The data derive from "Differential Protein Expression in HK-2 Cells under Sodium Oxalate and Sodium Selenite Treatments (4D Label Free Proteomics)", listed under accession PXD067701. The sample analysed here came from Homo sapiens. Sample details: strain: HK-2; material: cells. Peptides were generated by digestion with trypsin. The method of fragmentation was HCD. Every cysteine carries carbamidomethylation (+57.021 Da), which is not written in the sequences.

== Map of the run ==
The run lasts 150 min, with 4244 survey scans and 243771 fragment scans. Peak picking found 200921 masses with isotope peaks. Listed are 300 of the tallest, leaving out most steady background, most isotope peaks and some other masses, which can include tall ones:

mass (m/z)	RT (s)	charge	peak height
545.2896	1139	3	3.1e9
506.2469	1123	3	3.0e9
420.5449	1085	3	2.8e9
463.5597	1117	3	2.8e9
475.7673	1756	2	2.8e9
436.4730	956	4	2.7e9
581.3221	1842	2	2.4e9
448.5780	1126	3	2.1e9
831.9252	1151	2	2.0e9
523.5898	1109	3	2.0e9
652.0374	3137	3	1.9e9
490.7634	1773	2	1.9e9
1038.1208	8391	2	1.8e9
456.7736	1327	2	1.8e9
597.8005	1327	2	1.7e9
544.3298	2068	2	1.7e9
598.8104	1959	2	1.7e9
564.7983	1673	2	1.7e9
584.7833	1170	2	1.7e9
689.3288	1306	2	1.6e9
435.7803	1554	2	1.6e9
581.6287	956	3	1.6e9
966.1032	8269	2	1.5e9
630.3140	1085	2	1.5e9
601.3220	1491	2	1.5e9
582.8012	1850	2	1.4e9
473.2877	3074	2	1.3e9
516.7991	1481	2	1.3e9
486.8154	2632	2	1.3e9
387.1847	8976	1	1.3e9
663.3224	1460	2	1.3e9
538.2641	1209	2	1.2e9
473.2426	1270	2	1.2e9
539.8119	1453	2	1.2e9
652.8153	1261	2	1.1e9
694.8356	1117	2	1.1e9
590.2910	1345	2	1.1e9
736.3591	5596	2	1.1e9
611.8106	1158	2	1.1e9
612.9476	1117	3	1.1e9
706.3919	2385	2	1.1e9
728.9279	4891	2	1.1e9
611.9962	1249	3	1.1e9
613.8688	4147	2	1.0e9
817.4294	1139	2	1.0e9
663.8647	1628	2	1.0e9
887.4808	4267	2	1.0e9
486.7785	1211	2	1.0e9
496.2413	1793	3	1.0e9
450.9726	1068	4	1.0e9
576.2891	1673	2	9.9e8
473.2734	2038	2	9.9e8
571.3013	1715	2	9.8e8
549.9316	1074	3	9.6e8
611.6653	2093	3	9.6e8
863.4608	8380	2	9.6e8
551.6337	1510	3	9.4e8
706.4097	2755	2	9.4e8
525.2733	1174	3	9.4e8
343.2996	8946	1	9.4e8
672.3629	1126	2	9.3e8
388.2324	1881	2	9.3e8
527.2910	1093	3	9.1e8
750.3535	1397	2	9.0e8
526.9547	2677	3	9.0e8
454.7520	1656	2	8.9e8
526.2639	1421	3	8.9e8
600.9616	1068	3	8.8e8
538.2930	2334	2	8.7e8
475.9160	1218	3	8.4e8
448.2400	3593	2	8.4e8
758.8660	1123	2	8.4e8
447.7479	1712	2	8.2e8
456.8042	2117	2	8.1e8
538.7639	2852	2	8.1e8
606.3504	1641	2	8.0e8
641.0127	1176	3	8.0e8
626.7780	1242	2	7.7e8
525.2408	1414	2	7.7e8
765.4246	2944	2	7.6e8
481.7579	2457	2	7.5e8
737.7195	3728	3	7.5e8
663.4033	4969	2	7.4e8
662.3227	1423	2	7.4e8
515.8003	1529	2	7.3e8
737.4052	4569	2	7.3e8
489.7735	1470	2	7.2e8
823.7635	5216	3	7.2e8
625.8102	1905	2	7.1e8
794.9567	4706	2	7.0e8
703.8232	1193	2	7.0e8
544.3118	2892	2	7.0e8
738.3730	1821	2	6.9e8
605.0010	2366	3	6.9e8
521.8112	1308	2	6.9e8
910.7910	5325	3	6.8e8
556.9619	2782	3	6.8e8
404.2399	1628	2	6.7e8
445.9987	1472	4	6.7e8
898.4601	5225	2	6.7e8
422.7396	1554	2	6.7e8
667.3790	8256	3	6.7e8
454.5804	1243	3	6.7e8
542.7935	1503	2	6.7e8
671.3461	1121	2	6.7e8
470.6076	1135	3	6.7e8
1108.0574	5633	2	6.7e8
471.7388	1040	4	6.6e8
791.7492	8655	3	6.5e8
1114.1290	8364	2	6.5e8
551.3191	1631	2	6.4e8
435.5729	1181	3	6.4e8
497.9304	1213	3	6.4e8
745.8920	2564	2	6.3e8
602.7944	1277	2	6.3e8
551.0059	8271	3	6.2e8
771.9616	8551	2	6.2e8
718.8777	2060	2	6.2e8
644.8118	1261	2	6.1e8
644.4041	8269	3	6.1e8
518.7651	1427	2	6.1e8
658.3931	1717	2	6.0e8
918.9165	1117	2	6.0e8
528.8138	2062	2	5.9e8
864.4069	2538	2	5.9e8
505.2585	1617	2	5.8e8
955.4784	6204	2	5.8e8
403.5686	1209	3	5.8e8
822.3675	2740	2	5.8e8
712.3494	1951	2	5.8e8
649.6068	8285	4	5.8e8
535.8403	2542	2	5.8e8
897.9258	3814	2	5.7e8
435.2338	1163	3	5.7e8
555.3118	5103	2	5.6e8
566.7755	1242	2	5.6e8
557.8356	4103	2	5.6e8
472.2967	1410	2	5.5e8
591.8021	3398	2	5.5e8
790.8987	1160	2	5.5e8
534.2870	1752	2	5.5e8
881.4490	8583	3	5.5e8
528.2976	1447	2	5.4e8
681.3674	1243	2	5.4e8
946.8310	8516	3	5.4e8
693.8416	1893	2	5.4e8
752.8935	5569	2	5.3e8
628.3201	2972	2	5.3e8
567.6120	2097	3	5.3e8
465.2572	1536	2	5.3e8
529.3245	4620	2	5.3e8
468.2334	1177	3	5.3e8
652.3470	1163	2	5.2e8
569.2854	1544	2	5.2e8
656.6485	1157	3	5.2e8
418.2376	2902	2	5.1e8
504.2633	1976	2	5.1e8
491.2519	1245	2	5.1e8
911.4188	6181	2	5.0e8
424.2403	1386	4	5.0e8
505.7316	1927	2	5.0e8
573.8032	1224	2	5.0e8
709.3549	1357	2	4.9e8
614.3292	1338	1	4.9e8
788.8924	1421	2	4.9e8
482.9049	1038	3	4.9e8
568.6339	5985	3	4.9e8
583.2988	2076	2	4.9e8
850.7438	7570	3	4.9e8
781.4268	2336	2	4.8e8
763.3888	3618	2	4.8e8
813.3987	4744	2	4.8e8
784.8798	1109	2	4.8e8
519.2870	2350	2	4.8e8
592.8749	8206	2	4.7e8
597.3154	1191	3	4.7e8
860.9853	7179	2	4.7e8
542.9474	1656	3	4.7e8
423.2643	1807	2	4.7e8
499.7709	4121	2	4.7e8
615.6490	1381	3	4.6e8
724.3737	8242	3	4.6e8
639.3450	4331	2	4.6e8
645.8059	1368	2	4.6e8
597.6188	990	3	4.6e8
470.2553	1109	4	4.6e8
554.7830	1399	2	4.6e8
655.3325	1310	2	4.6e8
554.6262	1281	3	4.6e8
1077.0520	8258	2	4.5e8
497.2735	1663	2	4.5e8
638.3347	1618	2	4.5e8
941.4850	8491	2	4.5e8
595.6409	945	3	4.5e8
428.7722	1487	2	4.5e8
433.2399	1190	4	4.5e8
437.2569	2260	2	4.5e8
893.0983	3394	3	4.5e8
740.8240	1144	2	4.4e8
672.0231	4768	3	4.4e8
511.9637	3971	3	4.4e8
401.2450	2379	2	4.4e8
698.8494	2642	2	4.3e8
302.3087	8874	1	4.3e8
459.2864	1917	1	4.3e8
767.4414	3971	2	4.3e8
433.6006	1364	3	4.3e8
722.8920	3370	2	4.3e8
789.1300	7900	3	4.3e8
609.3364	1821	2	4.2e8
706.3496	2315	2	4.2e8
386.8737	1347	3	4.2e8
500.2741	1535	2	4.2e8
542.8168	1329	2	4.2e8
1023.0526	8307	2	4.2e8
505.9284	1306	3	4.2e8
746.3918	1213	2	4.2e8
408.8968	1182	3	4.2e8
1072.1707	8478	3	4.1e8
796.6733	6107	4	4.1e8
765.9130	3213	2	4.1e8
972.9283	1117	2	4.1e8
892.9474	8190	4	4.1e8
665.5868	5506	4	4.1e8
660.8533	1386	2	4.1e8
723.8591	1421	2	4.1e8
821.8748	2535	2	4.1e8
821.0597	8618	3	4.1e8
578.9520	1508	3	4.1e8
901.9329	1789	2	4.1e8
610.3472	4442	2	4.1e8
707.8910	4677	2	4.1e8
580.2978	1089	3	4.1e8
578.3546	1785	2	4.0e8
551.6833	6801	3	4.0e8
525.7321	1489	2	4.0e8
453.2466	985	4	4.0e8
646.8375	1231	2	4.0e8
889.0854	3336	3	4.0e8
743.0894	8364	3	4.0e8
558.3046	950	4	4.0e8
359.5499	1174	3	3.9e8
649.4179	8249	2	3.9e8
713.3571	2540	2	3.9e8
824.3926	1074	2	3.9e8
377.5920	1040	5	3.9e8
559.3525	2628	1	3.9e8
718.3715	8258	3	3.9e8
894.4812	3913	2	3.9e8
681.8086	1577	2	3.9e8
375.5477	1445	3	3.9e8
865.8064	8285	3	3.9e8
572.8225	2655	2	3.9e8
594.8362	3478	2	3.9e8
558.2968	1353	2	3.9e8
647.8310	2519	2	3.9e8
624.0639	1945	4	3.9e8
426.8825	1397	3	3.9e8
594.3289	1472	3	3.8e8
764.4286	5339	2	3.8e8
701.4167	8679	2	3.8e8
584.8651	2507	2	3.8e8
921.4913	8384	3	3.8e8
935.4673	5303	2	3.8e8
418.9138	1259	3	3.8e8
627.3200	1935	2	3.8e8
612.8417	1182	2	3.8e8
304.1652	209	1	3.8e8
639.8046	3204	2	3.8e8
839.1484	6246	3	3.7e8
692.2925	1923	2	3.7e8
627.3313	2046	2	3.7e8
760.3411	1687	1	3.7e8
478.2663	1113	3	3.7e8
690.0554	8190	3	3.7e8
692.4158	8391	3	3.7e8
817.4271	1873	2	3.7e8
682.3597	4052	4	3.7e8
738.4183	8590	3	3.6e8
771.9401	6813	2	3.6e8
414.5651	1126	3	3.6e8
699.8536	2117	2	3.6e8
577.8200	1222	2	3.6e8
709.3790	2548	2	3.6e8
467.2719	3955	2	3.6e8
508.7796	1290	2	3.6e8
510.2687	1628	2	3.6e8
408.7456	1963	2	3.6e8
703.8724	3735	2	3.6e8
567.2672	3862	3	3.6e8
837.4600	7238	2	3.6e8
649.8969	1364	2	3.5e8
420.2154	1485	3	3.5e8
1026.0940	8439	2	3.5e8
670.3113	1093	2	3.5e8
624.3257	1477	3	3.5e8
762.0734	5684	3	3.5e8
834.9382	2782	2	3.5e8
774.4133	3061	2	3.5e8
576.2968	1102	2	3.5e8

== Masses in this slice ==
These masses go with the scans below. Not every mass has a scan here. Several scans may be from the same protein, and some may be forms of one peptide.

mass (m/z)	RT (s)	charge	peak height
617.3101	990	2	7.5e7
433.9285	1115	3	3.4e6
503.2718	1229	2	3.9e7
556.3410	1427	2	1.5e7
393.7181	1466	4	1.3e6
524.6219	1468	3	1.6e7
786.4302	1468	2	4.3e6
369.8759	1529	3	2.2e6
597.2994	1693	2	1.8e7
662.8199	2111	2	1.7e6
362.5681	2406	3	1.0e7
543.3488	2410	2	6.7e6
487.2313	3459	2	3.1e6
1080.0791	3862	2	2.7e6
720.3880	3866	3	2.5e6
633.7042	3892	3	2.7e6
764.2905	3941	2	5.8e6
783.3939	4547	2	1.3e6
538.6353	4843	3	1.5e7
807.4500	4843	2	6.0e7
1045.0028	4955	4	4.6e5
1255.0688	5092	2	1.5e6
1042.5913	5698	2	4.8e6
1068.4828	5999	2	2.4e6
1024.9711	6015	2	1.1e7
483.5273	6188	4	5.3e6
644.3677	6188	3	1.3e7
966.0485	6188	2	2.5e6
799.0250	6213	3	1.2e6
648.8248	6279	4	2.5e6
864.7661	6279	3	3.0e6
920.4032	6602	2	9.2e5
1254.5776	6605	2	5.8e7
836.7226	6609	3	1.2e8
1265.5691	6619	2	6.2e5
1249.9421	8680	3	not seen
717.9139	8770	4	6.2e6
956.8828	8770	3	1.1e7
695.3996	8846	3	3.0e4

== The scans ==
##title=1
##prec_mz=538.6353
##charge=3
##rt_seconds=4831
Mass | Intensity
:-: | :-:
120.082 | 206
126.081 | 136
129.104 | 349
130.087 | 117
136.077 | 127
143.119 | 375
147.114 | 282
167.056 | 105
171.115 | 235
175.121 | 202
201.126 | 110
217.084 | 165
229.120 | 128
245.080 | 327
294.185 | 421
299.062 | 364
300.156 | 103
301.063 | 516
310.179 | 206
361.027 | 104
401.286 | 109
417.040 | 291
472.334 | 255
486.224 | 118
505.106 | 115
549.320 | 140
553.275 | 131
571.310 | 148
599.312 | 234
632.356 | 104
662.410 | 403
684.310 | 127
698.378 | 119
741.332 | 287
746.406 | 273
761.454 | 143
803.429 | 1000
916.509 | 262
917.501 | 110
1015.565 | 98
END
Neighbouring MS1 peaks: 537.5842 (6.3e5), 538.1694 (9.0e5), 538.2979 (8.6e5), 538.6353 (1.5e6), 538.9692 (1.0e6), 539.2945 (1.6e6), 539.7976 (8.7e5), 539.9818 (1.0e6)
Likeliest peptide: AVEEGIVLGGGCALLR (prob. 99%)
Source protein: 60 kDa heat shock protein, mitochondrial (HSPD1, P10809)
Interpreted peaks:
175.121  y1
401.286  y3
472.334  y4
632.356  y5
746.406  y7
803.429  y8
916.509  y9
1015.565  y10
171.115  b2
300.156  b3
486.224  b5
599.312  b6
698.378  b7
143.119  a2
571.310  a6

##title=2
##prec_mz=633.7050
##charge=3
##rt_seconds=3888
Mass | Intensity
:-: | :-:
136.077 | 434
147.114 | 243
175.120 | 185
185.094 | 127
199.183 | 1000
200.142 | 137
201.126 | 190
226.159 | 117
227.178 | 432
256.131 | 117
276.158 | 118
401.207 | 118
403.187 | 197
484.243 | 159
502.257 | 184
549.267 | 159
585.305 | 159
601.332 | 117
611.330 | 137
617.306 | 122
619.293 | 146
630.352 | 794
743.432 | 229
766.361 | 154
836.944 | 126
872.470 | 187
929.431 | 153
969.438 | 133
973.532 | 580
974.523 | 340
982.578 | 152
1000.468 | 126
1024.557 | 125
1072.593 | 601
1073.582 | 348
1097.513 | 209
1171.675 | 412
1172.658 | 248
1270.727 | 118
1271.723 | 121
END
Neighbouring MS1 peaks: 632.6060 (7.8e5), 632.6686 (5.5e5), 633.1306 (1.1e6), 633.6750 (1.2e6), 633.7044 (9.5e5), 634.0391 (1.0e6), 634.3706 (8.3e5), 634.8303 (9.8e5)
Likeliest peptide: LLTTAEVVVTEIPKEEK (prob. 99%)
Source protein: 60 kDa heat shock protein, mitochondrial (HSPD1, P10809)
Interpreted peaks:
147.114  y1
276.158  y2
630.352  y5
743.432  y6
872.470  y7
973.532  y8
1072.593  y9
1171.675  y10
1270.727  y11
836.944  y15++
227.178  b2
611.330  b6-H2O
199.183  a2
201.126  internal VT
226.159  internal PK
401.207  internal TAEV
403.187  internal TTAE
484.243  internal PKEE
1271.723  y11 13C

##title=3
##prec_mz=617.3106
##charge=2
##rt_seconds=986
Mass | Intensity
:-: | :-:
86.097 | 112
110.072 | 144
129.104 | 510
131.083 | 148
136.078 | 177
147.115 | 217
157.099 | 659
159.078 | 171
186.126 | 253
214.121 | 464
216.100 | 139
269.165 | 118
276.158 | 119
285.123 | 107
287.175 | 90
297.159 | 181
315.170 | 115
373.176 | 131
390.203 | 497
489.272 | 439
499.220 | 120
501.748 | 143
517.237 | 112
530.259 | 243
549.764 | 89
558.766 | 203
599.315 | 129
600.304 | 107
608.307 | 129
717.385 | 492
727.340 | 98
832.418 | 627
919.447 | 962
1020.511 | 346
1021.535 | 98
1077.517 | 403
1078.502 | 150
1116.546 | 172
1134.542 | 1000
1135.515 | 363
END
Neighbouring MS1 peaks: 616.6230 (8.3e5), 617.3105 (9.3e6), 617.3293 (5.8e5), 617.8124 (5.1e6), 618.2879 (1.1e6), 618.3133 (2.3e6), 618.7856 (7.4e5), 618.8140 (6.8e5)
Likeliest peptide: VGGTSDVEVNEK (prob. 99%)
Source protein: 60 kDa heat shock protein, mitochondrial (HSPD1, P10809)
Interpreted peaks:
147.115  y1
276.158  y2
390.203  y3
489.272  y4
717.385  y6
832.418  y7
919.447  y8
1077.517  y10
1134.542  y11
157.099  b2
214.121  b3
315.170  b4
517.237  b6
373.176  y3-NH3
600.304  y5-H2O
501.748  y9-H2O++
530.259  y10-H2O++
558.766  y11-H2O++
297.159  b4-H2O
499.220  b6-H2O
727.340  b8-H2O
129.104  a2
186.126  a3
287.175  a4
608.307  parent-H2O++
131.083  internal GT-CO
159.078  internal GT
216.100  internal GGT

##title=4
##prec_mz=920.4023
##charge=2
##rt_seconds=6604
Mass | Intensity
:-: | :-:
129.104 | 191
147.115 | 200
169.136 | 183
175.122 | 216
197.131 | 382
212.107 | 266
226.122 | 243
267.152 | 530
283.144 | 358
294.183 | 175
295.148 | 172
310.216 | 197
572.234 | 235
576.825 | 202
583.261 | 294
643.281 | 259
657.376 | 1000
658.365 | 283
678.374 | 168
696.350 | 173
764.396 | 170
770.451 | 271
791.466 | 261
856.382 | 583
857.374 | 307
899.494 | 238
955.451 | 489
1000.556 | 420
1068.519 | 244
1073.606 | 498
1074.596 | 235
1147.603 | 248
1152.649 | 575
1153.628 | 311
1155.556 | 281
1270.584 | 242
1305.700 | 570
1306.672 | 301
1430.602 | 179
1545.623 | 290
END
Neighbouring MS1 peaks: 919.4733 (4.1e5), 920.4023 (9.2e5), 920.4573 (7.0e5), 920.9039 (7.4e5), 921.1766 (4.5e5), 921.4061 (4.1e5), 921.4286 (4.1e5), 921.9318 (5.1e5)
Likeliest peptide: FFDCDSLVCLCEFK (prob. 99%)
Source protein: p21-activated protein kinase-interacting protein 1 (PAK1IP1, Q9NWT1)
Interpreted peaks:
147.115  y1
294.183  y2
583.261  y4
696.350  y5
856.382  y6
955.451  y7
1068.519  y8
1155.556  y9
1270.584  y10
1430.602  y11
1545.623  y12
295.148  b2
129.104  y1-H2O
267.152  a2

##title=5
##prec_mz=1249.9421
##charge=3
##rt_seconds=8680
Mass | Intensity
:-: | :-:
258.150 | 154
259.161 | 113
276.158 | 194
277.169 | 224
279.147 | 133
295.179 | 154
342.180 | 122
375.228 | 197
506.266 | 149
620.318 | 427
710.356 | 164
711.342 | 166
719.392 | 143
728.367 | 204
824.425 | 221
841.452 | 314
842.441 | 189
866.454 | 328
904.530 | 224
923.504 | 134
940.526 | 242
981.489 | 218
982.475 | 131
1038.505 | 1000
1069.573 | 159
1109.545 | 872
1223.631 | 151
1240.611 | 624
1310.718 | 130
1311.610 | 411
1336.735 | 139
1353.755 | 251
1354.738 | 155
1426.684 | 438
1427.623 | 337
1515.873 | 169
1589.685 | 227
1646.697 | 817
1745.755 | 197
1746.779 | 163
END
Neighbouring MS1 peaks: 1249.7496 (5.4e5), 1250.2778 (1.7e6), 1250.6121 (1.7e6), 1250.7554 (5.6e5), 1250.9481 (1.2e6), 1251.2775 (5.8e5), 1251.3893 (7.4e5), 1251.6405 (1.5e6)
Likeliest peptide: NAGVEGSLIVEK[Carbamyl]IMQSSSEVGYDAMAGDFVNMVEK (prob. 90%)
Source protein: 60 kDa heat shock protein, mitochondrial (HSPD1, P10809)
Interpreted peaks:
276.158  y2
375.228  y3
506.266  y4
620.318  y5
719.392  y6
866.454  y7
981.489  y8
1038.505  y9
1109.545  y10
1311.610  y12
1589.685  y14
1646.697  y15
342.180  b4
728.367  b8
841.452  b9
940.526  b10
1069.573  b11
1353.755  b13
258.150  y2-H2O
710.356  b8-H2O
711.342  b8-NH3
824.425  b9-NH3
923.504  b10-NH3
1223.631  b12-NH3
1336.735  b13-NH3

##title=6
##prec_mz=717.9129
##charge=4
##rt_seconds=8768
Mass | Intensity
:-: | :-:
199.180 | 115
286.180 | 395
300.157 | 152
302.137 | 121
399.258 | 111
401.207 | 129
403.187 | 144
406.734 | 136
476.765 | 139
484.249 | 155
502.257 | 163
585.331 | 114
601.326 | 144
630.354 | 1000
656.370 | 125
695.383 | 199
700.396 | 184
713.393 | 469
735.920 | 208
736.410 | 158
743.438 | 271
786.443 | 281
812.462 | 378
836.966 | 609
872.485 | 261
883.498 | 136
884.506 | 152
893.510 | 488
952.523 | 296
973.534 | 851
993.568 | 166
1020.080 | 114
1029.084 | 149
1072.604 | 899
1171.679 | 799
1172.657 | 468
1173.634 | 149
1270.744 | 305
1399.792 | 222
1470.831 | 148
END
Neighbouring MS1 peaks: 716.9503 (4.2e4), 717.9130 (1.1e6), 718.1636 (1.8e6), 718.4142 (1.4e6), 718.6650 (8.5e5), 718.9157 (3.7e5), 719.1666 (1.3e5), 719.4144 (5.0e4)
Against scan 2, the neutral mass is about 969.53 Da heavier. Shared peaks include scan 2's y5, y6, y7, y8, y9, y10 and y11.
Likeliest peptide: TALLDAAGVASLLTTAEVVVTEIPKEEK (prob. 99%)
Source protein: 60 kDa heat shock protein, mitochondrial (HSPD1, P10809)
Interpreted peaks:
630.354  y5
743.438  y6
872.485  y7
973.534  y8
1072.604  y9
1171.679  y10
1270.744  y11
1399.792  y12
700.396  y12++
1470.831  y13
735.920  y13++
786.443  y14++
836.966  y15++
893.510  y16++
993.568  y18++
1029.084  y19++
286.180  b3
585.331  b6
656.370  b7
713.393  b8
812.462  b9
883.498  b10
884.506  y16-H2O++
1020.080  y19-H2O++
695.383  b8-H2O
952.523  b11-H2O
300.157  internal LDA
302.137  internal TAE
401.207  internal TAEV
403.187  internal TTAE
484.249  internal PKEE

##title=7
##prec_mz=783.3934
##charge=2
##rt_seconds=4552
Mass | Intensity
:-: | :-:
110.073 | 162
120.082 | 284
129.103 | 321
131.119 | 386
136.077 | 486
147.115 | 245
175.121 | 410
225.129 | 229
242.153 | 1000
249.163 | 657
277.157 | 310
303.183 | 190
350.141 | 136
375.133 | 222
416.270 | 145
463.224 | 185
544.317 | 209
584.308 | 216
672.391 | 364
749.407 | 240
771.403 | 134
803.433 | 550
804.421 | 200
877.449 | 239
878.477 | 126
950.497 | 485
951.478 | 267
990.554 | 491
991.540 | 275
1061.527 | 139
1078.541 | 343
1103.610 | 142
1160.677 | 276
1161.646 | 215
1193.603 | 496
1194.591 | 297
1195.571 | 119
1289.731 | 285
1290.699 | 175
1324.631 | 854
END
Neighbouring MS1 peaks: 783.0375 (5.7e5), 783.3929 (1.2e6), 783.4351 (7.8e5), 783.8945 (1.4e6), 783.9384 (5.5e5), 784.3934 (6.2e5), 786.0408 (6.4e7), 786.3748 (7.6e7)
Likeliest peptide: IQMDQFMQQLQR (prob. 99%)
Source protein: Laminin subunit gamma-2 (LAMC2, Q13753)
Interpreted peaks:
175.121  y1
303.183  y2
416.270  y3
544.317  y4
672.391  y5
803.433  y6
950.497  y7
1078.541  y8
1193.603  y9
1324.631  y10
242.153  b2
1061.527  y8-NH3
225.129  b2-NH3
120.082  immonium F

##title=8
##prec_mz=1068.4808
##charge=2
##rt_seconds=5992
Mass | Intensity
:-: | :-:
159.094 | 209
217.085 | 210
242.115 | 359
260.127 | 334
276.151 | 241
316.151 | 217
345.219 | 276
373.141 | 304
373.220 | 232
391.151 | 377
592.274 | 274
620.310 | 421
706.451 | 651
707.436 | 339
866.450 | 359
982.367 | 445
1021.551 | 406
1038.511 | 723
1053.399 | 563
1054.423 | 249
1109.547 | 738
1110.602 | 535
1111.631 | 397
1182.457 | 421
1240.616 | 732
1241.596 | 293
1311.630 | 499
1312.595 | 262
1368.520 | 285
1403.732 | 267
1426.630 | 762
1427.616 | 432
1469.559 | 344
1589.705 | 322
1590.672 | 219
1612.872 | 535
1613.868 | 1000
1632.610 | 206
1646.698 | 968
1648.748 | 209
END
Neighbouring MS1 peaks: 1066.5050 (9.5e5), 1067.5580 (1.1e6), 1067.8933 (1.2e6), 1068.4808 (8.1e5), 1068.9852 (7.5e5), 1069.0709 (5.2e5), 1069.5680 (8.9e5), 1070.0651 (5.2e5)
Relative to scan 5, this peptide measures about 1611.86 Da lighter. The peaks in common include that scan's y2, y5, y7, y9, y10, y12, y14 and y15.
Likeliest peptide: SSSEVGYDAMAGDFVNMVEK (prob. 99%)
Source protein: 60 kDa heat shock protein, mitochondrial (HSPD1, P10809)
Interpreted peaks:
276.151  y2
620.310  y5
866.450  y7
1038.511  y9
1109.547  y10
1311.630  y12
1426.630  y13
1589.705  y14
1646.698  y15
391.151  b4
373.141  b4-H2O
316.151  internal SEV

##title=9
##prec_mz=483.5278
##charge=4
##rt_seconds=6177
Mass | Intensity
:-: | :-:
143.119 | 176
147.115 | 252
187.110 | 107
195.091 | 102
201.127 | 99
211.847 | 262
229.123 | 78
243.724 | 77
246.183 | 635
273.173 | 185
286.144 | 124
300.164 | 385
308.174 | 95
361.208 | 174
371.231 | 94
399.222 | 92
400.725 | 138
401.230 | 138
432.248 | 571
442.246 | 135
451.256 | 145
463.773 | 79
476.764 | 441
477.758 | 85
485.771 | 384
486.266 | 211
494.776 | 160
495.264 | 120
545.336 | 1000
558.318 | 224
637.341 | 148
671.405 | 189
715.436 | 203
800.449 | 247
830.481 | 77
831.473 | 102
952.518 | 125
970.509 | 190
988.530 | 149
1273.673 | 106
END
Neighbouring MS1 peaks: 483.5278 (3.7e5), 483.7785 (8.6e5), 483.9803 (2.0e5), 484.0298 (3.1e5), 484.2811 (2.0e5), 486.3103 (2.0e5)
Likeliest peptide: GHLHLLETSIDGILADVK (prob. 99%)
Source protein: Laminin subunit gamma-2 (LAMC2, Q13753)
Interpreted peaks:
147.115  y1
246.183  y2
361.208  y3
432.248  y4
545.336  y5
273.173  y5++
715.436  y7
830.481  y8
195.091  b2
308.174  b3
558.318  b5
671.405  b6
800.449  b7
400.725  b7++
451.256  b8++
988.530  b9
494.776  b9++
1273.673  b12
637.341  b12++
463.773  y9-NH3++
442.246  b8-H2O++
970.509  b9-H2O
485.771  b9-H2O++
201.127  internal SI
286.144  internal IDG
401.230  b7++ 13C

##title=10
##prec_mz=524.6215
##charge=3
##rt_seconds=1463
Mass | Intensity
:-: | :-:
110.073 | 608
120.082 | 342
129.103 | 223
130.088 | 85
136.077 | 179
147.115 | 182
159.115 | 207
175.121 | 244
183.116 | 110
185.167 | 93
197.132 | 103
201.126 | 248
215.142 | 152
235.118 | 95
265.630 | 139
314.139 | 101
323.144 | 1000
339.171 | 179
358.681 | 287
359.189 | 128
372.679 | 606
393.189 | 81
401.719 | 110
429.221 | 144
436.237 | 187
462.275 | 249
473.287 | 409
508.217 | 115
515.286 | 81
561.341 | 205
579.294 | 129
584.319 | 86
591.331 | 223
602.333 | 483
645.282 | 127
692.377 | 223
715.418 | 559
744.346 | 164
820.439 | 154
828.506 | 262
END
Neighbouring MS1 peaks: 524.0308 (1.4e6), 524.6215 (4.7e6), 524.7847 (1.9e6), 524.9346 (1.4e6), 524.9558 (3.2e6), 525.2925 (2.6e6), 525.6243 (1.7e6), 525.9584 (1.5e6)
Likeliest peptide: HPSAHDVILEGAGLR (prob. 99%)
Source protein: Laminin subunit gamma-2 (LAMC2, Q13753)
Interpreted peaks:
175.121  y1
473.287  y5
602.333  y6
715.418  y7
828.506  y8
235.118  b2
393.189  b4
265.630  b5++
645.282  b6
323.144  b6++
744.346  b7
372.679  b7++
429.221  b8++
584.319  y6-H2O
314.139  b6-H2O++
508.217  internal PSAHD
110.073  immonium H

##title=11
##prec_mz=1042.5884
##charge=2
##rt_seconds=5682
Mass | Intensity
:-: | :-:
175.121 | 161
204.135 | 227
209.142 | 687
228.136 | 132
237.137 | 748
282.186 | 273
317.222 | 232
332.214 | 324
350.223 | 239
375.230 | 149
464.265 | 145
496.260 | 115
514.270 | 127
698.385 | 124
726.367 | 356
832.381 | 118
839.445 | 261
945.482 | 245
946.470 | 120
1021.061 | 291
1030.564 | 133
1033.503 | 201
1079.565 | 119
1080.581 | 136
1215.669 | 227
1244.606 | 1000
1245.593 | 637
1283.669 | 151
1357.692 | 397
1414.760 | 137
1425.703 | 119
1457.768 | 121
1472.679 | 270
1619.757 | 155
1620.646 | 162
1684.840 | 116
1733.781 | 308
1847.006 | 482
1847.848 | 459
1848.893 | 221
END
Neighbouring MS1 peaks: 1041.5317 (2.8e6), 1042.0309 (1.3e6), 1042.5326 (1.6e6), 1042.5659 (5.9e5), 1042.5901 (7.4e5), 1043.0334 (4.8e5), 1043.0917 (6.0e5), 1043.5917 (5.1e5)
Likeliest peptide: IPAMTIAK[Carbamyl]NAGVEGSLIVEK (prob. 30%); else IPAMTIAKNAGVEGSLIVEK[Carbamyl] (prob. 10%); else something unlisted (prob. 60%)
Localization is not certain.
Source protein: 60 kDa heat shock protein, mitochondrial (HSPD1, P10809), if the peptide is right
Interpreted peaks (first sequence):
375.230  y3
1030.564  y10
1215.669  y12
1457.768  y14
282.186  b3
514.270  b5
698.385  b7
496.260  b5-H2O

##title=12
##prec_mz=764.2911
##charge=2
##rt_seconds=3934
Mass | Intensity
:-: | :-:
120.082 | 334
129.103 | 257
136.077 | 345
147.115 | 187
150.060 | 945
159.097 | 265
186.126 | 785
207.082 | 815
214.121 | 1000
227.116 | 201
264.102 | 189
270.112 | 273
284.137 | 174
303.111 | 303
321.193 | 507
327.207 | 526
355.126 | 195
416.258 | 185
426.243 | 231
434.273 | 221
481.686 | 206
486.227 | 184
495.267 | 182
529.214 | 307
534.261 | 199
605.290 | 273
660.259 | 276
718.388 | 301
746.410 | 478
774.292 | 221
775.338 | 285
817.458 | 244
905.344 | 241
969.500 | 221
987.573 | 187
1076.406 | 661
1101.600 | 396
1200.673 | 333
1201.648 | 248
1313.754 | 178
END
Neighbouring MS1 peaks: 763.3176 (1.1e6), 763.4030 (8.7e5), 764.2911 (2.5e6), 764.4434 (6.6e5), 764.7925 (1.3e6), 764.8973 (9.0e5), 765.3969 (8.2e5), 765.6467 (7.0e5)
Likeliest peptide: DPGMGAMGGMGGGMGGGM (prob. 99%)
Source protein: 60 kDa heat shock protein, mitochondrial (HSPD1, P10809)
Interpreted peaks:
150.060  y1
207.082  y2
264.102  y3
270.112  b3
529.214  b6
660.259  b7
905.344  b10
1076.406  b13

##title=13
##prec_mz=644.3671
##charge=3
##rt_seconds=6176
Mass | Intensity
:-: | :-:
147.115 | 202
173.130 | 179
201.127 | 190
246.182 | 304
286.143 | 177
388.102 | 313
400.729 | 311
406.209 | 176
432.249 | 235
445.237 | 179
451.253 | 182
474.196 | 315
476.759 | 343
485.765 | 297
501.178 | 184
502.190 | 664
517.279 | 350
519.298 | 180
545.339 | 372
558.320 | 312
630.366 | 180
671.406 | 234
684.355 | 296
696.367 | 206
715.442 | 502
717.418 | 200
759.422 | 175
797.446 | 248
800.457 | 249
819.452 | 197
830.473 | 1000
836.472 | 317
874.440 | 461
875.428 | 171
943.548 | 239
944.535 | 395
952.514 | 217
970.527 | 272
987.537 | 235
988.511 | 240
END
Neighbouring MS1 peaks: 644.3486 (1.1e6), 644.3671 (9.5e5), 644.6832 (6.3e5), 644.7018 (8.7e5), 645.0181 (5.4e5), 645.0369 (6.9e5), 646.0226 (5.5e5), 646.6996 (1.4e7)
Same neutral mass as scan 9, in a different charge state and at about the same time. The peaks in common include that scan's b8++, b9, y1, y2, y4, y5, y7 and y8.
Likeliest peptide: GHLHLLETSIDGILADVK (prob. 99%)
Source protein: Laminin subunit gamma-2 (LAMC2, Q13753)
Interpreted peaks:
147.115  y1
246.182  y2
432.249  y4
545.339  y5
715.442  y7
830.473  y8
943.548  y9
445.237  b4
558.320  b5
671.406  b6
800.457  b7
400.729  b7++
451.253  b8++
988.511  b9
970.527  b9-H2O
485.765  b9-H2O++
173.130  internal SI-CO
201.127  internal SI
286.143  internal IDG
Probable second peptide in the scan: KNAPCILFIDEIDAVGR (3+, m/z 644.35): y5 517.279, y6 630.366, b6 684.355, b7 797.446, y8 874.440

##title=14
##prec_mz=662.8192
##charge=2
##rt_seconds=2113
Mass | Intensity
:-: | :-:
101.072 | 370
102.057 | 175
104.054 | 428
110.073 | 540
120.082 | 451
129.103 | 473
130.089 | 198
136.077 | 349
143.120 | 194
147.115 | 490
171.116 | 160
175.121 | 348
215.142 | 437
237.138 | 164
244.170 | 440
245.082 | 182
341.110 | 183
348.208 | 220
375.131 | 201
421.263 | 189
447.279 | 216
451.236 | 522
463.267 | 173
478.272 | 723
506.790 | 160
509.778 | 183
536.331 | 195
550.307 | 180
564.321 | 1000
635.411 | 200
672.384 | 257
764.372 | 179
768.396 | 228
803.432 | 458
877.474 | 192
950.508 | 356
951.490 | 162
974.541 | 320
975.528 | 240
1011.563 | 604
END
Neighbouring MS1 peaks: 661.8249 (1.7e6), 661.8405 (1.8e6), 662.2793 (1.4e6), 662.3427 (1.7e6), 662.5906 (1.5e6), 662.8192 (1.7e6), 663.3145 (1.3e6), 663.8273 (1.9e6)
Compared with scan 7, this peptide measures about 241.15 Da lighter. Recurring here: scan 7's y1, y5 and y6.
Likeliest peptide: MDQFMQQLQR (prob. 65%); else something unlisted (prob. 35%)
Source protein: Laminin subunit gamma-2 (LAMC2, Q13753), if the peptide is right
Interpreted peaks:
175.121  y1
672.384  y5
803.432  y6
375.131  b3
101.072  immonium Q
104.054  immonium M
120.082  immonium F

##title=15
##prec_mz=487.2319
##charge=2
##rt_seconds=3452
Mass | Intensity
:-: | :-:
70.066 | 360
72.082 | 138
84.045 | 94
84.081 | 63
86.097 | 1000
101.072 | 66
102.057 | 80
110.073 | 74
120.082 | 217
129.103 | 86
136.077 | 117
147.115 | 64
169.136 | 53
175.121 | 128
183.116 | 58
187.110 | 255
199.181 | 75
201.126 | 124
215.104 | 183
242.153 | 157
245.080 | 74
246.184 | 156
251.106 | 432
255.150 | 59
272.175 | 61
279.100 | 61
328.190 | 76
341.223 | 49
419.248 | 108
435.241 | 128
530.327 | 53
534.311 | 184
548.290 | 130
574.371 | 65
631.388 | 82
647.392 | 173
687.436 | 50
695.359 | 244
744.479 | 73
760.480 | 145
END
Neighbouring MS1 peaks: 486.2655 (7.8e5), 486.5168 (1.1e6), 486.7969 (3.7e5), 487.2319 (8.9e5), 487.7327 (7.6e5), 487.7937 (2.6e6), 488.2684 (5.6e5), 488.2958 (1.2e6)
Likeliest peptide: DYFEFPR (prob. 99%)
Source protein: Ubiquitin carboxyl-terminal hydrolase 9X (USP9X, Q93008) (or a close relative)
Interpreted peaks:
175.121  y1
272.175  y2
419.248  y3
548.290  y4
695.359  y5
279.100  b2
255.150  y2-NH3
251.106  a2
70.066  immonium P
84.045  immonium E-H2O
102.057  immonium E
120.082  immonium F
136.077  immonium Y

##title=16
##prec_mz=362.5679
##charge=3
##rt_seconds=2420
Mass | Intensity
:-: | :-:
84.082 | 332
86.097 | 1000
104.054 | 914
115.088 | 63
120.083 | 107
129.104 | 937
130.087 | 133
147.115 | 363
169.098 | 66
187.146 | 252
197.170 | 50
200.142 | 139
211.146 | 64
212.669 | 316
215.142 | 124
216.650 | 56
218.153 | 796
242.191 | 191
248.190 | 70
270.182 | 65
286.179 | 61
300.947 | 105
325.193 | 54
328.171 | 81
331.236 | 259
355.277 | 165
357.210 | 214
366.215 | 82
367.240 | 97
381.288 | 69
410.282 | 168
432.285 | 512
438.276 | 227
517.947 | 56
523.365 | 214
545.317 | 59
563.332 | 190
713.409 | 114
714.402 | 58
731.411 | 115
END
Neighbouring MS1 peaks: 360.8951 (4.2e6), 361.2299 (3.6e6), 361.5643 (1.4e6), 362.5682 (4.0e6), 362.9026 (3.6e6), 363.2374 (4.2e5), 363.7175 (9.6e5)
Likeliest peptide: LKIPAMTIAK (prob. 99%)
Source protein: 60 kDa heat shock protein, mitochondrial (HSPD1, P10809)
Interpreted peaks:
147.115  y1
218.153  y2
331.236  y3
432.285  y4
216.650  y4++
563.332  y5
731.411  y7
366.215  y7++
242.191  b2
355.277  b3
523.365  b5
129.104  y1-H2O
130.087  y1-NH3
200.142  y2-H2O
545.317  y5-H2O
713.409  y7-H2O
714.402  y7-NH3
357.210  y7-H2O++
169.098  internal PA
187.146  internal TI-CO
211.146  internal IP
215.142  internal TI
286.179  internal TIA
410.282  internal KIPA
84.082  immonium K-NH3
86.097  immonium L/I
104.054  immonium M

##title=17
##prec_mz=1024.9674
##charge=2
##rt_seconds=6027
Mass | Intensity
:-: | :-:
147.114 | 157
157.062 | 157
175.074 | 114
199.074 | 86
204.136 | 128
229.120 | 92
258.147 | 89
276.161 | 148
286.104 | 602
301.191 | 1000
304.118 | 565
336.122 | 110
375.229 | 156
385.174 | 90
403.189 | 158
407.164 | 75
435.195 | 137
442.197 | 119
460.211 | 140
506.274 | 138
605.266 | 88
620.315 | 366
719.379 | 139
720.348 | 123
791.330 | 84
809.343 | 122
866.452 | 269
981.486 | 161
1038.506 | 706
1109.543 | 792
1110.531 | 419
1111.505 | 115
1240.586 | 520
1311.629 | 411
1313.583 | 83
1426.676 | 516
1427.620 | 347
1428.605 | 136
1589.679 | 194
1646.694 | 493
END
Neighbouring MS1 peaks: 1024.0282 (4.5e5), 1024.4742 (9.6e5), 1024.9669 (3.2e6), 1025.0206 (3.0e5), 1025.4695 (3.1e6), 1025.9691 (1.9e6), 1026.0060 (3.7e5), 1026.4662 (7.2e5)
Relative to scan 8, the neutral mass is about 87.03 Da lighter. Recurring here: that scan's y5, y7, y9, y10 and y12. Shifted by that mass: that scan's b4 to 304.118 (b3 here).
Likeliest peptide: SSEVGYDAMAGDFVNMVEK (prob. 99%)
Source protein: 60 kDa heat shock protein, mitochondrial (HSPD1, P10809)
Interpreted peaks:
147.114  y1
276.161  y2
375.229  y3
506.274  y4
620.315  y5
719.379  y6
866.452  y7
981.486  y8
1038.506  y9
1109.543  y10
1240.586  y11
1311.629  y12
175.074  b2
304.118  b3
403.189  b4
460.211  b5
809.343  b8
258.147  y2-H2O
157.062  b2-H2O
286.104  b3-H2O
385.174  b4-H2O
442.197  b5-H2O
605.266  b6-H2O
791.330  b8-H2O
229.120  internal EV
336.122  internal GYD
407.164  internal GYDA
435.195  internal VGYD

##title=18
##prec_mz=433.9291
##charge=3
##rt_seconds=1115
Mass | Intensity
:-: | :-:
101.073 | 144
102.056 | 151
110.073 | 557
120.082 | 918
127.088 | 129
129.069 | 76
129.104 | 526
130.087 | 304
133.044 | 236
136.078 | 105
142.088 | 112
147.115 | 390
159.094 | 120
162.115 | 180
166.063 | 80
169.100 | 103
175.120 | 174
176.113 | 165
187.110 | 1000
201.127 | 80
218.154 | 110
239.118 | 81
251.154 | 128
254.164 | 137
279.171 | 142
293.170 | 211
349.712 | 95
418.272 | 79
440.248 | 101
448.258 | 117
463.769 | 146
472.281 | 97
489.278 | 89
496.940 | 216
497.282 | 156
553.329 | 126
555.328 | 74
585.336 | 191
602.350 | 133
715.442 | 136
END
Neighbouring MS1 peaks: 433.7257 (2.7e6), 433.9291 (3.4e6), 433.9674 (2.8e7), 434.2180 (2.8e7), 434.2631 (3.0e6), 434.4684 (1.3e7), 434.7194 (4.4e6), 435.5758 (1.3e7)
Likeliest peptide: RPPPHILDQVK (prob. 99%)
Source protein: Integrator complex subunit 1 (INTS1, Q8N201)
Interpreted peaks:
147.115  y1
715.442  y6
254.164  b2
176.113  b3++
585.336  b5
293.170  b5++
349.712  b6++
463.769  b8++
129.104  y1-H2O
130.087  y1-NH3
101.073  immonium Q
110.073  immonium H

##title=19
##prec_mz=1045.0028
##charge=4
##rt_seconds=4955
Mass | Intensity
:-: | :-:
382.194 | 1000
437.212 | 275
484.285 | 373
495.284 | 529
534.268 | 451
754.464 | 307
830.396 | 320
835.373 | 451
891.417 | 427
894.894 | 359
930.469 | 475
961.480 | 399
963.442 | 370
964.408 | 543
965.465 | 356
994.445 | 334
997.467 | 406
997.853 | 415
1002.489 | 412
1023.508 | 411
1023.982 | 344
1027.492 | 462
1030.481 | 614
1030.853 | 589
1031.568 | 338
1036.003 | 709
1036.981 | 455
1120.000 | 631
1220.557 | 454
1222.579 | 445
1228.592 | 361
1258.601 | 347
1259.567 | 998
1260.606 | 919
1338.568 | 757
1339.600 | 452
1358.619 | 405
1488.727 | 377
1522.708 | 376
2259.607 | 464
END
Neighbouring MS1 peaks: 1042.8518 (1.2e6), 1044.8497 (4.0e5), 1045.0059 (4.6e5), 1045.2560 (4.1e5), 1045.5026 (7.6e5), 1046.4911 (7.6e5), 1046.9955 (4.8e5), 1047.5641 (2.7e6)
Likeliest peptide: MIHILDTEHPWDLHSIPSEHHEAITCLEWDQSGSR (prob. 90%)
Source protein: Mediator of RNA polymerase II transcription subunit 16 (MED16, Q9Y2X0)
Interpreted peaks:
534.268  y5
835.373  y7
964.408  y8
1338.568  y11
1522.708  y13
894.894  y15++
963.442  y16++
1120.000  y19++
997.467  y25+++
382.194  b3
495.284  b4
1488.727  b12

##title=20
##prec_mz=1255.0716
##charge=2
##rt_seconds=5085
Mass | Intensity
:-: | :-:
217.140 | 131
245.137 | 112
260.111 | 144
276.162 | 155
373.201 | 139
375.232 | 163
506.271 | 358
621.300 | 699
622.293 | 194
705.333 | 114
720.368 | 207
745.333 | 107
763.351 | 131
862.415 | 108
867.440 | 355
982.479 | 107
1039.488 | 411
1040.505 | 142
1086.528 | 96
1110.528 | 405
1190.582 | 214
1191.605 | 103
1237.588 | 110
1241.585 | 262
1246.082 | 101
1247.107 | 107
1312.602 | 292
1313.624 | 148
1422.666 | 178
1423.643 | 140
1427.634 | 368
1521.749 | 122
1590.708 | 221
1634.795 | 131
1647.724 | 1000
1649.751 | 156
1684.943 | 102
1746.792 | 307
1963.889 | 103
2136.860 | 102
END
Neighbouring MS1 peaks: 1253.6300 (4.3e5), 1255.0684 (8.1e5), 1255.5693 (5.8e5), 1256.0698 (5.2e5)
Compared with scan 17, this peptide measures about 460.21 Da heavier. Recurring here: scan 17's y2, y3 and y4.
Likeliest peptide: IMQSSSEVGYDAMAGDFVN[Deamidated]MVEK (prob. 99%)
Source protein: 60 kDa heat shock protein, mitochondrial (HSPD1, P10809)
Interpreted peaks:
276.162  y2
375.232  y3
506.271  y4
621.300  y5
720.368  y6
867.440  y7
1039.488  y9
1110.528  y10
1312.602  y12
1427.634  y13
1590.708  y14
1647.724  y15
1746.792  y16
245.137  b2
862.415  b8
745.333  b7-H2O
217.140  a2
260.111  internal MQ

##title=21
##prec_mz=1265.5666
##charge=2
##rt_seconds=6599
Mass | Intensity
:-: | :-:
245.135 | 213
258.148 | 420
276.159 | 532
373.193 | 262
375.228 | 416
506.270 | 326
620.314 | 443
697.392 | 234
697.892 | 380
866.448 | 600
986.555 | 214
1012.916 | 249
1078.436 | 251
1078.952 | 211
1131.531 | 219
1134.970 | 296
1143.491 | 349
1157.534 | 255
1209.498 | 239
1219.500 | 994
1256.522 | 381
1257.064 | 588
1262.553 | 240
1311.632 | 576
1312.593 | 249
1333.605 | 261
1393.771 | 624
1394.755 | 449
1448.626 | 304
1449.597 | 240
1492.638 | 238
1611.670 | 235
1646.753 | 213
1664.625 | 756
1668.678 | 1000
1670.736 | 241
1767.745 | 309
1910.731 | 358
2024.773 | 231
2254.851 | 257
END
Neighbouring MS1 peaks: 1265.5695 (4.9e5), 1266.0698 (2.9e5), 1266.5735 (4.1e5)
Compared with scan 20, the neutral mass is about 20.99 Da heavier. Shared peaks include scan 20's b2, y2, y3 and y4. Moved by the same mass: that scan's y13 to 1448.626, y14 to 1611.670, y15 to 1668.678, y16 to 1767.745.
Likeliest peptide: IMQSSSEVGYDAMAGDFVNMVEK plus a sodium ion in place of a proton (+21.982 Da), site not determined (prob. 90%)
Source protein: 60 kDa heat shock protein, mitochondrial (HSPD1, P10809)
Interpreted peaks:
276.159  y2
375.228  y3
506.270  y4
620.314  y5
866.448  y7
1311.632  y12
1448.626  y13
1611.670  y14
1668.678  y15
1767.745  y16
1143.491  y21++
245.135  b2
373.193  b3
1219.500  b11
1492.638  b14
1664.625  b16
258.148  y2-H2O
1134.970  y21-NH3++
1256.522  parent-H2O++
1257.064  parent-NH3++

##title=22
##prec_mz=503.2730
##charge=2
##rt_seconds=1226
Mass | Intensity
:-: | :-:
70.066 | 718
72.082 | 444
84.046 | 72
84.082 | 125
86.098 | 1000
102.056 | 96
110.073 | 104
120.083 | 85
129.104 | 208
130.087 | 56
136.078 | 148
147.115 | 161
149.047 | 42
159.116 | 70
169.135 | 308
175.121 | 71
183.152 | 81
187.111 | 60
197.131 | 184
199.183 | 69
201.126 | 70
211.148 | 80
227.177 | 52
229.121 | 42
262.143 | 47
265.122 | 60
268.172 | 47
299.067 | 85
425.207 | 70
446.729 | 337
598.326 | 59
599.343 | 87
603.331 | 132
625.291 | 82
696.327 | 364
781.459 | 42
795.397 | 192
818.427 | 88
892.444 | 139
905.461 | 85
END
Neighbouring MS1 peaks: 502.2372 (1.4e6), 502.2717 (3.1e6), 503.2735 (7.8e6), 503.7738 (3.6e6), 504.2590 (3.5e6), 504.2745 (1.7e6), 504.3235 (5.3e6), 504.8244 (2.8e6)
Likeliest peptide: IPVAAEYDK (prob. 99%)
Source protein: Medium-chain specific acyl-CoA dehydrogenase, mitochondrial (ACADM, P11310)
Interpreted peaks:
147.115  y1
262.143  y2
425.207  y3
625.291  y5
696.327  y6
795.397  y7
892.444  y8
446.729  y8++
211.148  b2
129.104  y1-H2O
130.087  y1-NH3
183.152  a2
169.135  internal PV-CO
197.131  internal PV
70.066  immonium P
72.082  immonium V
84.046  immonium E-H2O
84.082  immonium K-NH3
86.098  immonium L/I
102.056  immonium E
136.078  immonium Y

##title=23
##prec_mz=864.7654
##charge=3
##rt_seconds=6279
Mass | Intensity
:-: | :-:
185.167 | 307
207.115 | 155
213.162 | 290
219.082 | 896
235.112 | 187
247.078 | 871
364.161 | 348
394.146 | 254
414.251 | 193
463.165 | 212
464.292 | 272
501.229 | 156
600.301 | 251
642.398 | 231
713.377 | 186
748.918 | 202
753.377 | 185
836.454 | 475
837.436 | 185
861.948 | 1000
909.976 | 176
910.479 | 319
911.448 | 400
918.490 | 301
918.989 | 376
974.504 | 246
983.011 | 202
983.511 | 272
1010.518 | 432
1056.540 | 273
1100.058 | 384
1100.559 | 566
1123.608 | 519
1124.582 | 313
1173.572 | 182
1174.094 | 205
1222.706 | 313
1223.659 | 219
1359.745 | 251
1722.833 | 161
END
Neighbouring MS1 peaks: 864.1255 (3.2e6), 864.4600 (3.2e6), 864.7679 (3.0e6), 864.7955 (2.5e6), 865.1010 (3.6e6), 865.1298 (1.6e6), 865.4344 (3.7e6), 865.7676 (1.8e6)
Likeliest peptide: DMFSFEIPEHHVIVSASSDGFIK (prob. 99%)
Source protein: p21-activated protein kinase-interacting protein 1 (PAK1IP1, Q9NWT1)
Interpreted peaks:
464.292  y4
753.377  y7
911.448  y9
1010.518  y10
1123.608  y11
1359.745  y13
861.948  y16++
918.490  y17++
983.011  y18++
1056.540  y19++
1100.058  y20++
1173.572  y21++
247.078  b2
394.146  b3
909.976  y17-NH3++
974.504  y18-NH3++
463.165  b4-H2O
219.082  a2
185.167  internal VI-CO
213.162  internal VI
364.161  internal PEH
713.377  internal PEHHVI
910.479  y17-NH3++ 13C
918.989  y17++ 13C
983.511  y18++ 13C
1100.559  y20++ 13C

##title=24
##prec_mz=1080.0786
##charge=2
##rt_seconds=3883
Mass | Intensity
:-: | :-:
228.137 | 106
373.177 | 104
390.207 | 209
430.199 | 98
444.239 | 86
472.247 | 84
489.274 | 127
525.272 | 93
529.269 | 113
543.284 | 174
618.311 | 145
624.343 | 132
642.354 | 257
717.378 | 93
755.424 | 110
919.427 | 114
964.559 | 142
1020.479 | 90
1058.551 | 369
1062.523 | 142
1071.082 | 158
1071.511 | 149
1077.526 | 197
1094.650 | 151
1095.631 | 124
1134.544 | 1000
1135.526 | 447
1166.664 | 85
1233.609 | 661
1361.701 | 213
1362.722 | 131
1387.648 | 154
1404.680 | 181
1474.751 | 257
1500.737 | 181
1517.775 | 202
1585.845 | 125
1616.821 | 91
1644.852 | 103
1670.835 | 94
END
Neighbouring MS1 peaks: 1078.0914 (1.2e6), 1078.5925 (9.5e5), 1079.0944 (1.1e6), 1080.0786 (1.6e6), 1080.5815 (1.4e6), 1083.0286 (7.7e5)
Relative to scan 3, this peptide measures about 925.54 Da heavier. Recurring here: scan 3's y4, y6, y8, y10 and y11.
Likeliest peptide: LSDGVAVLK[Carbamyl]VGGTSDVEVNEK (prob. 90%)
Source protein: 60 kDa heat shock protein, mitochondrial (HSPD1, P10809)
Interpreted peaks:
489.274  y4
618.311  y5
717.378  y6
919.427  y8
1020.479  y9
1077.526  y10
1134.544  y11
1233.609  y12
1404.680  y13
1517.775  y14
1616.821  y15
373.177  b4
472.247  b5
543.284  b6
642.354  b7
755.424  b8
1670.835  b17
1387.648  y13-NH3
1500.737  y14-NH3
525.272  b6-H2O
624.343  b7-H2O
228.137  internal GVA

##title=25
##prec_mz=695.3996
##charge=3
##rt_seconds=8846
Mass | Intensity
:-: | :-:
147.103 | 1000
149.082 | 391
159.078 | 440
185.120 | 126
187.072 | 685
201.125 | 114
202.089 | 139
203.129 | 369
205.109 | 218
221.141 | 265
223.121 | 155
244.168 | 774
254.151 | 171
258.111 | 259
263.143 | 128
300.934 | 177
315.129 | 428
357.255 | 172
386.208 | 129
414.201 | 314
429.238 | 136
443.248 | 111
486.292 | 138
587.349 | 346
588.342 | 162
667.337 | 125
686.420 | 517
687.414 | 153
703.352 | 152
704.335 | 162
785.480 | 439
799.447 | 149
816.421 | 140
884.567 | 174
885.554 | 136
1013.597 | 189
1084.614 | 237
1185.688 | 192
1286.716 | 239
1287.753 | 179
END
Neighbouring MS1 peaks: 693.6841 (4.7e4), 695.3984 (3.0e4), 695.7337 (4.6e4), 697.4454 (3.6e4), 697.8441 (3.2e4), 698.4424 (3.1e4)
Likeliest peptide: DAAGVASLLTTAEVVVTEIPK (prob. 99%)
Source protein: 60 kDa heat shock protein, mitochondrial (HSPD1, P10809)
Interpreted peaks:
244.168  y2
357.255  y3
486.292  y4
587.349  y5
686.420  y6
785.480  y7
884.567  y8
1013.597  y9
1084.614  y10
1185.688  y11
1286.716  y12
187.072  b2
258.111  b3
315.129  b4
414.201  b5
667.337  b8-H2O
159.078  a2
386.208  a5
201.125  internal SL
429.238  internal VVTE

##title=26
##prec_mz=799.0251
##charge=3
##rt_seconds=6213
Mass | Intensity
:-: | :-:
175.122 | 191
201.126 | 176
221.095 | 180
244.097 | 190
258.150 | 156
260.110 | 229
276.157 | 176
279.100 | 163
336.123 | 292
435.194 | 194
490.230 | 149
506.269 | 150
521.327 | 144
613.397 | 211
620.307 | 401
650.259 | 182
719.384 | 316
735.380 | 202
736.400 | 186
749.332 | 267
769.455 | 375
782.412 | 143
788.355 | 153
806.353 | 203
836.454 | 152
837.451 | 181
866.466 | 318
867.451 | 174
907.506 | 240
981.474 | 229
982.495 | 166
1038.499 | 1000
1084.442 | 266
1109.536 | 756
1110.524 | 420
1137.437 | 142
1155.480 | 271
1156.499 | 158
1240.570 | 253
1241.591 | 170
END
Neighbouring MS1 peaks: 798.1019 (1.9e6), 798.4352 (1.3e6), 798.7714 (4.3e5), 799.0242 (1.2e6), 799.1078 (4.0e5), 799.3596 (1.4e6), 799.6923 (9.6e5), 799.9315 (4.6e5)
Relative to scan 8, this peptide measures about 259.11 Da heavier. Shared peaks include that scan's y2, y5, y7, y9 and y10. Shifted by that mass: that scan's b4 to 650.259 (b6 here).
Likeliest peptide: MQSSSEVGYDAMAGDFVNMVEK (prob. 90%)
Source protein: 60 kDa heat shock protein, mitochondrial (HSPD1, P10809)
Interpreted peaks:
276.157  y2
506.269  y4
620.307  y5
719.384  y6
866.466  y7
981.474  y8
1038.499  y9
1109.536  y10
1240.570  y11
260.110  b2
650.259  b6
749.332  b7
806.353  b8
1084.442  b10
1155.480  b11
258.150  y2-H2O
1137.437  b11-H2O
221.095  internal GY
244.097  internal AGD
279.100  internal YD
336.123  internal GYD
435.194  internal VGYD

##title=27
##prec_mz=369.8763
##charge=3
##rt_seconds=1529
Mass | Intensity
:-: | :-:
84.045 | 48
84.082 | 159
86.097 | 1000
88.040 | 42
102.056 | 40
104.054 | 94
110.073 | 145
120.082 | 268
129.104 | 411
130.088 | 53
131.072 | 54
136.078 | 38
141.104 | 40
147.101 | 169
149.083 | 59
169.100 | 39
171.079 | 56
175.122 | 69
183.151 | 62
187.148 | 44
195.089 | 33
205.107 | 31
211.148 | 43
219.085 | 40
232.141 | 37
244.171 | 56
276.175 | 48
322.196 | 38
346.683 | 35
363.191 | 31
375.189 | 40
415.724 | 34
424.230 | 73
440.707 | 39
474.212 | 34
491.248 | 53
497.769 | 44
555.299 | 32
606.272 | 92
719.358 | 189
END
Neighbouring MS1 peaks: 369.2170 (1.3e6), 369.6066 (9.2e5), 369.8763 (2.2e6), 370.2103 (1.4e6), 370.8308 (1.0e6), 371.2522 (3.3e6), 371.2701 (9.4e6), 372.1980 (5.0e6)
Likeliest peptide: IFKIDQMGR (prob. 99%)
Source protein: Growth hormone-inducible transmembrane protein (GHITM, Q9H3K2)
Interpreted peaks:
175.122  y1
232.141  y2
363.191  y3
491.248  y4
606.272  y5
719.358  y6
424.230  y7++
497.769  y8++
474.212  y4-NH3
415.724  y7-NH3++
276.175  internal FK
84.045  immonium Q-NH3
84.082  immonium K-NH3
86.097  immonium L/I
88.040  immonium D
104.054  immonium M
120.082  immonium F

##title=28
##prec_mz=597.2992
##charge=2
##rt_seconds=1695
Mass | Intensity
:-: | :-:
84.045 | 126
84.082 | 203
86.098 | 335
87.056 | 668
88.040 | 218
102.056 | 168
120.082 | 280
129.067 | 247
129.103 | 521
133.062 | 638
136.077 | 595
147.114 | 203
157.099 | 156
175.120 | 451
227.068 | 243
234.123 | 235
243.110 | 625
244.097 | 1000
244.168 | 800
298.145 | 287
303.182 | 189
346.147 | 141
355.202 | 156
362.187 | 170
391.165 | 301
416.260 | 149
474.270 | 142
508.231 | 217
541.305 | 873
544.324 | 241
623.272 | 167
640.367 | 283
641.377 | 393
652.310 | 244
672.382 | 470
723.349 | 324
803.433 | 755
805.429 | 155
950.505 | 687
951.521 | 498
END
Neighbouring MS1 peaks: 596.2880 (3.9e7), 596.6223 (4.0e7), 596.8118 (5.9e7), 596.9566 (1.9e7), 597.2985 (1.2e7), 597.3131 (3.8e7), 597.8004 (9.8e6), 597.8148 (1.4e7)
Compared with scan 7, this peptide measures about 372.19 Da lighter. The peaks in common include scan 7's y1, y2, y3, y4, y5, y6 and y7.
Likeliest peptide: DQFMQQLQR (prob. 99%)
Source protein: Laminin subunit gamma-2 (LAMC2, Q13753)
Interpreted peaks:
175.120  y1
303.182  y2
416.260  y3
544.324  y4
672.382  y5
803.433  y6
950.505  y7
244.097  b2
391.165  b3
227.068  b2-NH3
88.040  a1
84.045  immonium Q-NH3
86.098  immonium L/I
120.082  immonium F

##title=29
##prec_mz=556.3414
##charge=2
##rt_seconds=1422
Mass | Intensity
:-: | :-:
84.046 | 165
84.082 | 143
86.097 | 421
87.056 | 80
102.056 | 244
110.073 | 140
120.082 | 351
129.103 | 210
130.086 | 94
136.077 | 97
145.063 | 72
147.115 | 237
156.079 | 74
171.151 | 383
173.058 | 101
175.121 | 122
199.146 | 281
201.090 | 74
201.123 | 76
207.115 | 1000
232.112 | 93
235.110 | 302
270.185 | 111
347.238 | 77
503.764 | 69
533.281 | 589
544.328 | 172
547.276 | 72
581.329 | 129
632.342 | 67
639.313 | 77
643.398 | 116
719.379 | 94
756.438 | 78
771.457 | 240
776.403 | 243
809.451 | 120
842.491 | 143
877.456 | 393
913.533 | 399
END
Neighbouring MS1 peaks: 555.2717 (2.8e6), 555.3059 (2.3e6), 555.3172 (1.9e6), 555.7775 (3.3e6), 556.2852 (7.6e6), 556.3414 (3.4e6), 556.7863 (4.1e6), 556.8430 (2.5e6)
Likeliest peptide: VVAAGAVGLAQR (prob. 99%)
Source protein: Medium-chain specific acyl-CoA dehydrogenase, mitochondrial (ACADM, P11310)
Interpreted peaks:
175.121  y1
544.328  y5
643.398  y6
771.457  y8
842.491  y9
913.533  y10
199.146  b2
270.185  b3
171.151  a2
84.046  immonium Q-NH3
86.097  immonium L/I

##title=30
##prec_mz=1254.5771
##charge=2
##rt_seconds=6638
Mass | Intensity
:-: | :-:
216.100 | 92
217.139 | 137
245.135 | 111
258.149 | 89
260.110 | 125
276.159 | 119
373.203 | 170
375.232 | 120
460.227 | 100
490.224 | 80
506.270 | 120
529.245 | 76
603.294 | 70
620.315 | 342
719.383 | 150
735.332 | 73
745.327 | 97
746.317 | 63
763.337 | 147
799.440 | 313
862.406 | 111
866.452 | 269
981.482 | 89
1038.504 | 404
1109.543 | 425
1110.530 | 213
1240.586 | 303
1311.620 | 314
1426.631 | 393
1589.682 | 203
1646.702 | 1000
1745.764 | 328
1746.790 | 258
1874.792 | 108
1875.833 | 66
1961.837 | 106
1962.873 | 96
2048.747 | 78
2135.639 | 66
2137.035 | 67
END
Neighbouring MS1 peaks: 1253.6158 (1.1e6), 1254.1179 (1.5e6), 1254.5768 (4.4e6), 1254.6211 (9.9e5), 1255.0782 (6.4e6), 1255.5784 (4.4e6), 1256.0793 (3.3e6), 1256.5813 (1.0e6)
Relative to scan 20, the neutral mass is about 0.99 Da lighter. Shared peaks include scan 20's b2, b8, y2, y3 and y4. Moved by the same mass: that scan's y5 to 620.315, y6 to 719.383, y7 to 866.452, y9 to 1038.504, y10 to 1109.543.
Likeliest peptide: IMQSSSEVGYDAMAGDFVNMVEK (prob. 99%)
Source protein: 60 kDa heat shock protein, mitochondrial (HSPD1, P10809)
Interpreted peaks:
276.159  y2
375.232  y3
506.270  y4
620.315  y5
719.383  y6
866.452  y7
981.482  y8
1038.504  y9
1109.543  y10
1240.586  y11
1311.620  y12
1426.631  y13
245.135  b2
460.227  b4
763.337  b7
862.406  b8
258.149  y2-H2O
603.294  y5-NH3
529.245  b5-H2O
745.327  b7-H2O
746.317  b7-NH3
217.139  a2
216.100  internal QS
260.110  internal MQ

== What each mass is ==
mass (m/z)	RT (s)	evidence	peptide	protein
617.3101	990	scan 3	VGGTSDVEVNEK	HSPD1
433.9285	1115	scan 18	RPPPHILDQVK	INTS1
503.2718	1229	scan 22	IPVAAEYDK	ACADM
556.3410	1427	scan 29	VVAAGAVGLAQR	ACADM
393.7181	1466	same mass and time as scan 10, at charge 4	HPSAHDVILEGAGLR	LAMC2
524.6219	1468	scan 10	HPSAHDVILEGAGLR	LAMC2
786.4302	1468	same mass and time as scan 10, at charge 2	HPSAHDVILEGAGLR	LAMC2
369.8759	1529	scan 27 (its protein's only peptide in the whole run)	IFKIDQMGR	GHITM (rests on one peptide)
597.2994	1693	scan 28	DQFMQQLQR	LAMC2
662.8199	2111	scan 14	MDQFMQQLQR (uncertain)	LAMC2, if the peptide is right
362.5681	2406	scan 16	LKIPAMTIAK	HSPD1
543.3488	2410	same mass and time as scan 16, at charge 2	LKIPAMTIAK	HSPD1
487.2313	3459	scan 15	DYFEFPR	USP9X (or a close relative)
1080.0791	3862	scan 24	LSDGVAVLK[Carbamyl]VGGTSDVEVNEK	HSPD1
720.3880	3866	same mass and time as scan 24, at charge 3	LSDGVAVLK[Carbamyl]VGGTSDVEVNEK	HSPD1
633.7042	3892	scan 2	LLTTAEVVVTEIPKEEK	HSPD1
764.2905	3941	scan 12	DPGMGAMGGMGGGMGGGM	HSPD1
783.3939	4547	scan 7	IQMDQFMQQLQR	LAMC2
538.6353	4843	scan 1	AVEEGIVLGGGCALLR	HSPD1
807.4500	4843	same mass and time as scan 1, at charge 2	AVEEGIVLGGGCALLR	HSPD1
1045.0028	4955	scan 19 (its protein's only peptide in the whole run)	MIHILDTEHPWDLHSIPSEHHEAITCLEWDQSGSR	MED16 (rests on one peptide)
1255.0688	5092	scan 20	IMQSSSEVGYDAMAGDFVN[Deamidated]MVEK	HSPD1
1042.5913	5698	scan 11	IPAMTIAK[Carbamyl]NAGVEGSLIVEK (only a guess)	HSPD1, if the peptide is right
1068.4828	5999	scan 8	SSSEVGYDAMAGDFVNMVEK	HSPD1
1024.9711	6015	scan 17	SSEVGYDAMAGDFVNMVEK	HSPD1
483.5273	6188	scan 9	GHLHLLETSIDGILADVK	LAMC2
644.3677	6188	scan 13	GHLHLLETSIDGILADVK	LAMC2
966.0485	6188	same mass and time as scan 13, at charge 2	GHLHLLETSIDGILADVK	LAMC2
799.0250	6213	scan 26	MQSSSEVGYDAMAGDFVNMVEK	HSPD1
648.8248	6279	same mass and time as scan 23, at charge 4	DMFSFEIPEHHVIVSASSDGFIK	PAK1IP1
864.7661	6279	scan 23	DMFSFEIPEHHVIVSASSDGFIK	PAK1IP1
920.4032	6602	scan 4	FFDCDSLVCLCEFK	PAK1IP1
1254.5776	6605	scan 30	IMQSSSEVGYDAMAGDFVNMVEK	HSPD1
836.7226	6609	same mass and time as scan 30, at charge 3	IMQSSSEVGYDAMAGDFVNMVEK	HSPD1
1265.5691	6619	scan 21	IMQSSSEVGYDAMAGDFVNMVEK with a sodium ion in place of a proton (+21.982 Da) (unlocalised)	HSPD1
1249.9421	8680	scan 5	NAGVEGSLIVEK[Carbamyl]IMQSSSEVGYDAMAGDFVNMVEK	HSPD1
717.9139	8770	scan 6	TALLDAAGVASLLTTAEVVVTEIPKEEK	HSPD1
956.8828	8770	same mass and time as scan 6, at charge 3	TALLDAAGVASLLTTAEVVVTEIPKEEK	HSPD1
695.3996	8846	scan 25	DAAGVASLLTTAEVVVTEIPK	HSPD1

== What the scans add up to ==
- Scans 1, 2, 3, 5, 6, 8, 12, 16, 17, 20, 21, 24, 25, 26 and 30: 13 peptides of 60 kDa heat shock protein, mitochondrial (HSPD1, P10809). These scans cover residues 397-417, 431-446, 472-516 and 527-572 of its 573 residues. Scan 11 may belong here too.
- Scans 4 and 23: 2 peptides of p21-activated protein kinase-interacting protein 1 (PAK1IP1, Q9NWT1). These scans cover residues 229-242 and 250-272 of its 392 residues.
- Scans 7, 9, 10, 13 and 28: 4 peptides of Laminin subunit gamma-2 (LAMC2, Q13753). These scans cover residues 281-295, 618-629 and 1154-1171 of its 1193 residues. Scan 14 may belong here too.
- Scans 22 and 29: 2 peptides of Medium-chain specific acyl-CoA dehydrogenase, mitochondrial (ACADM, P11310). These scans cover residues 61-69 and 283-294 of its 421 residues.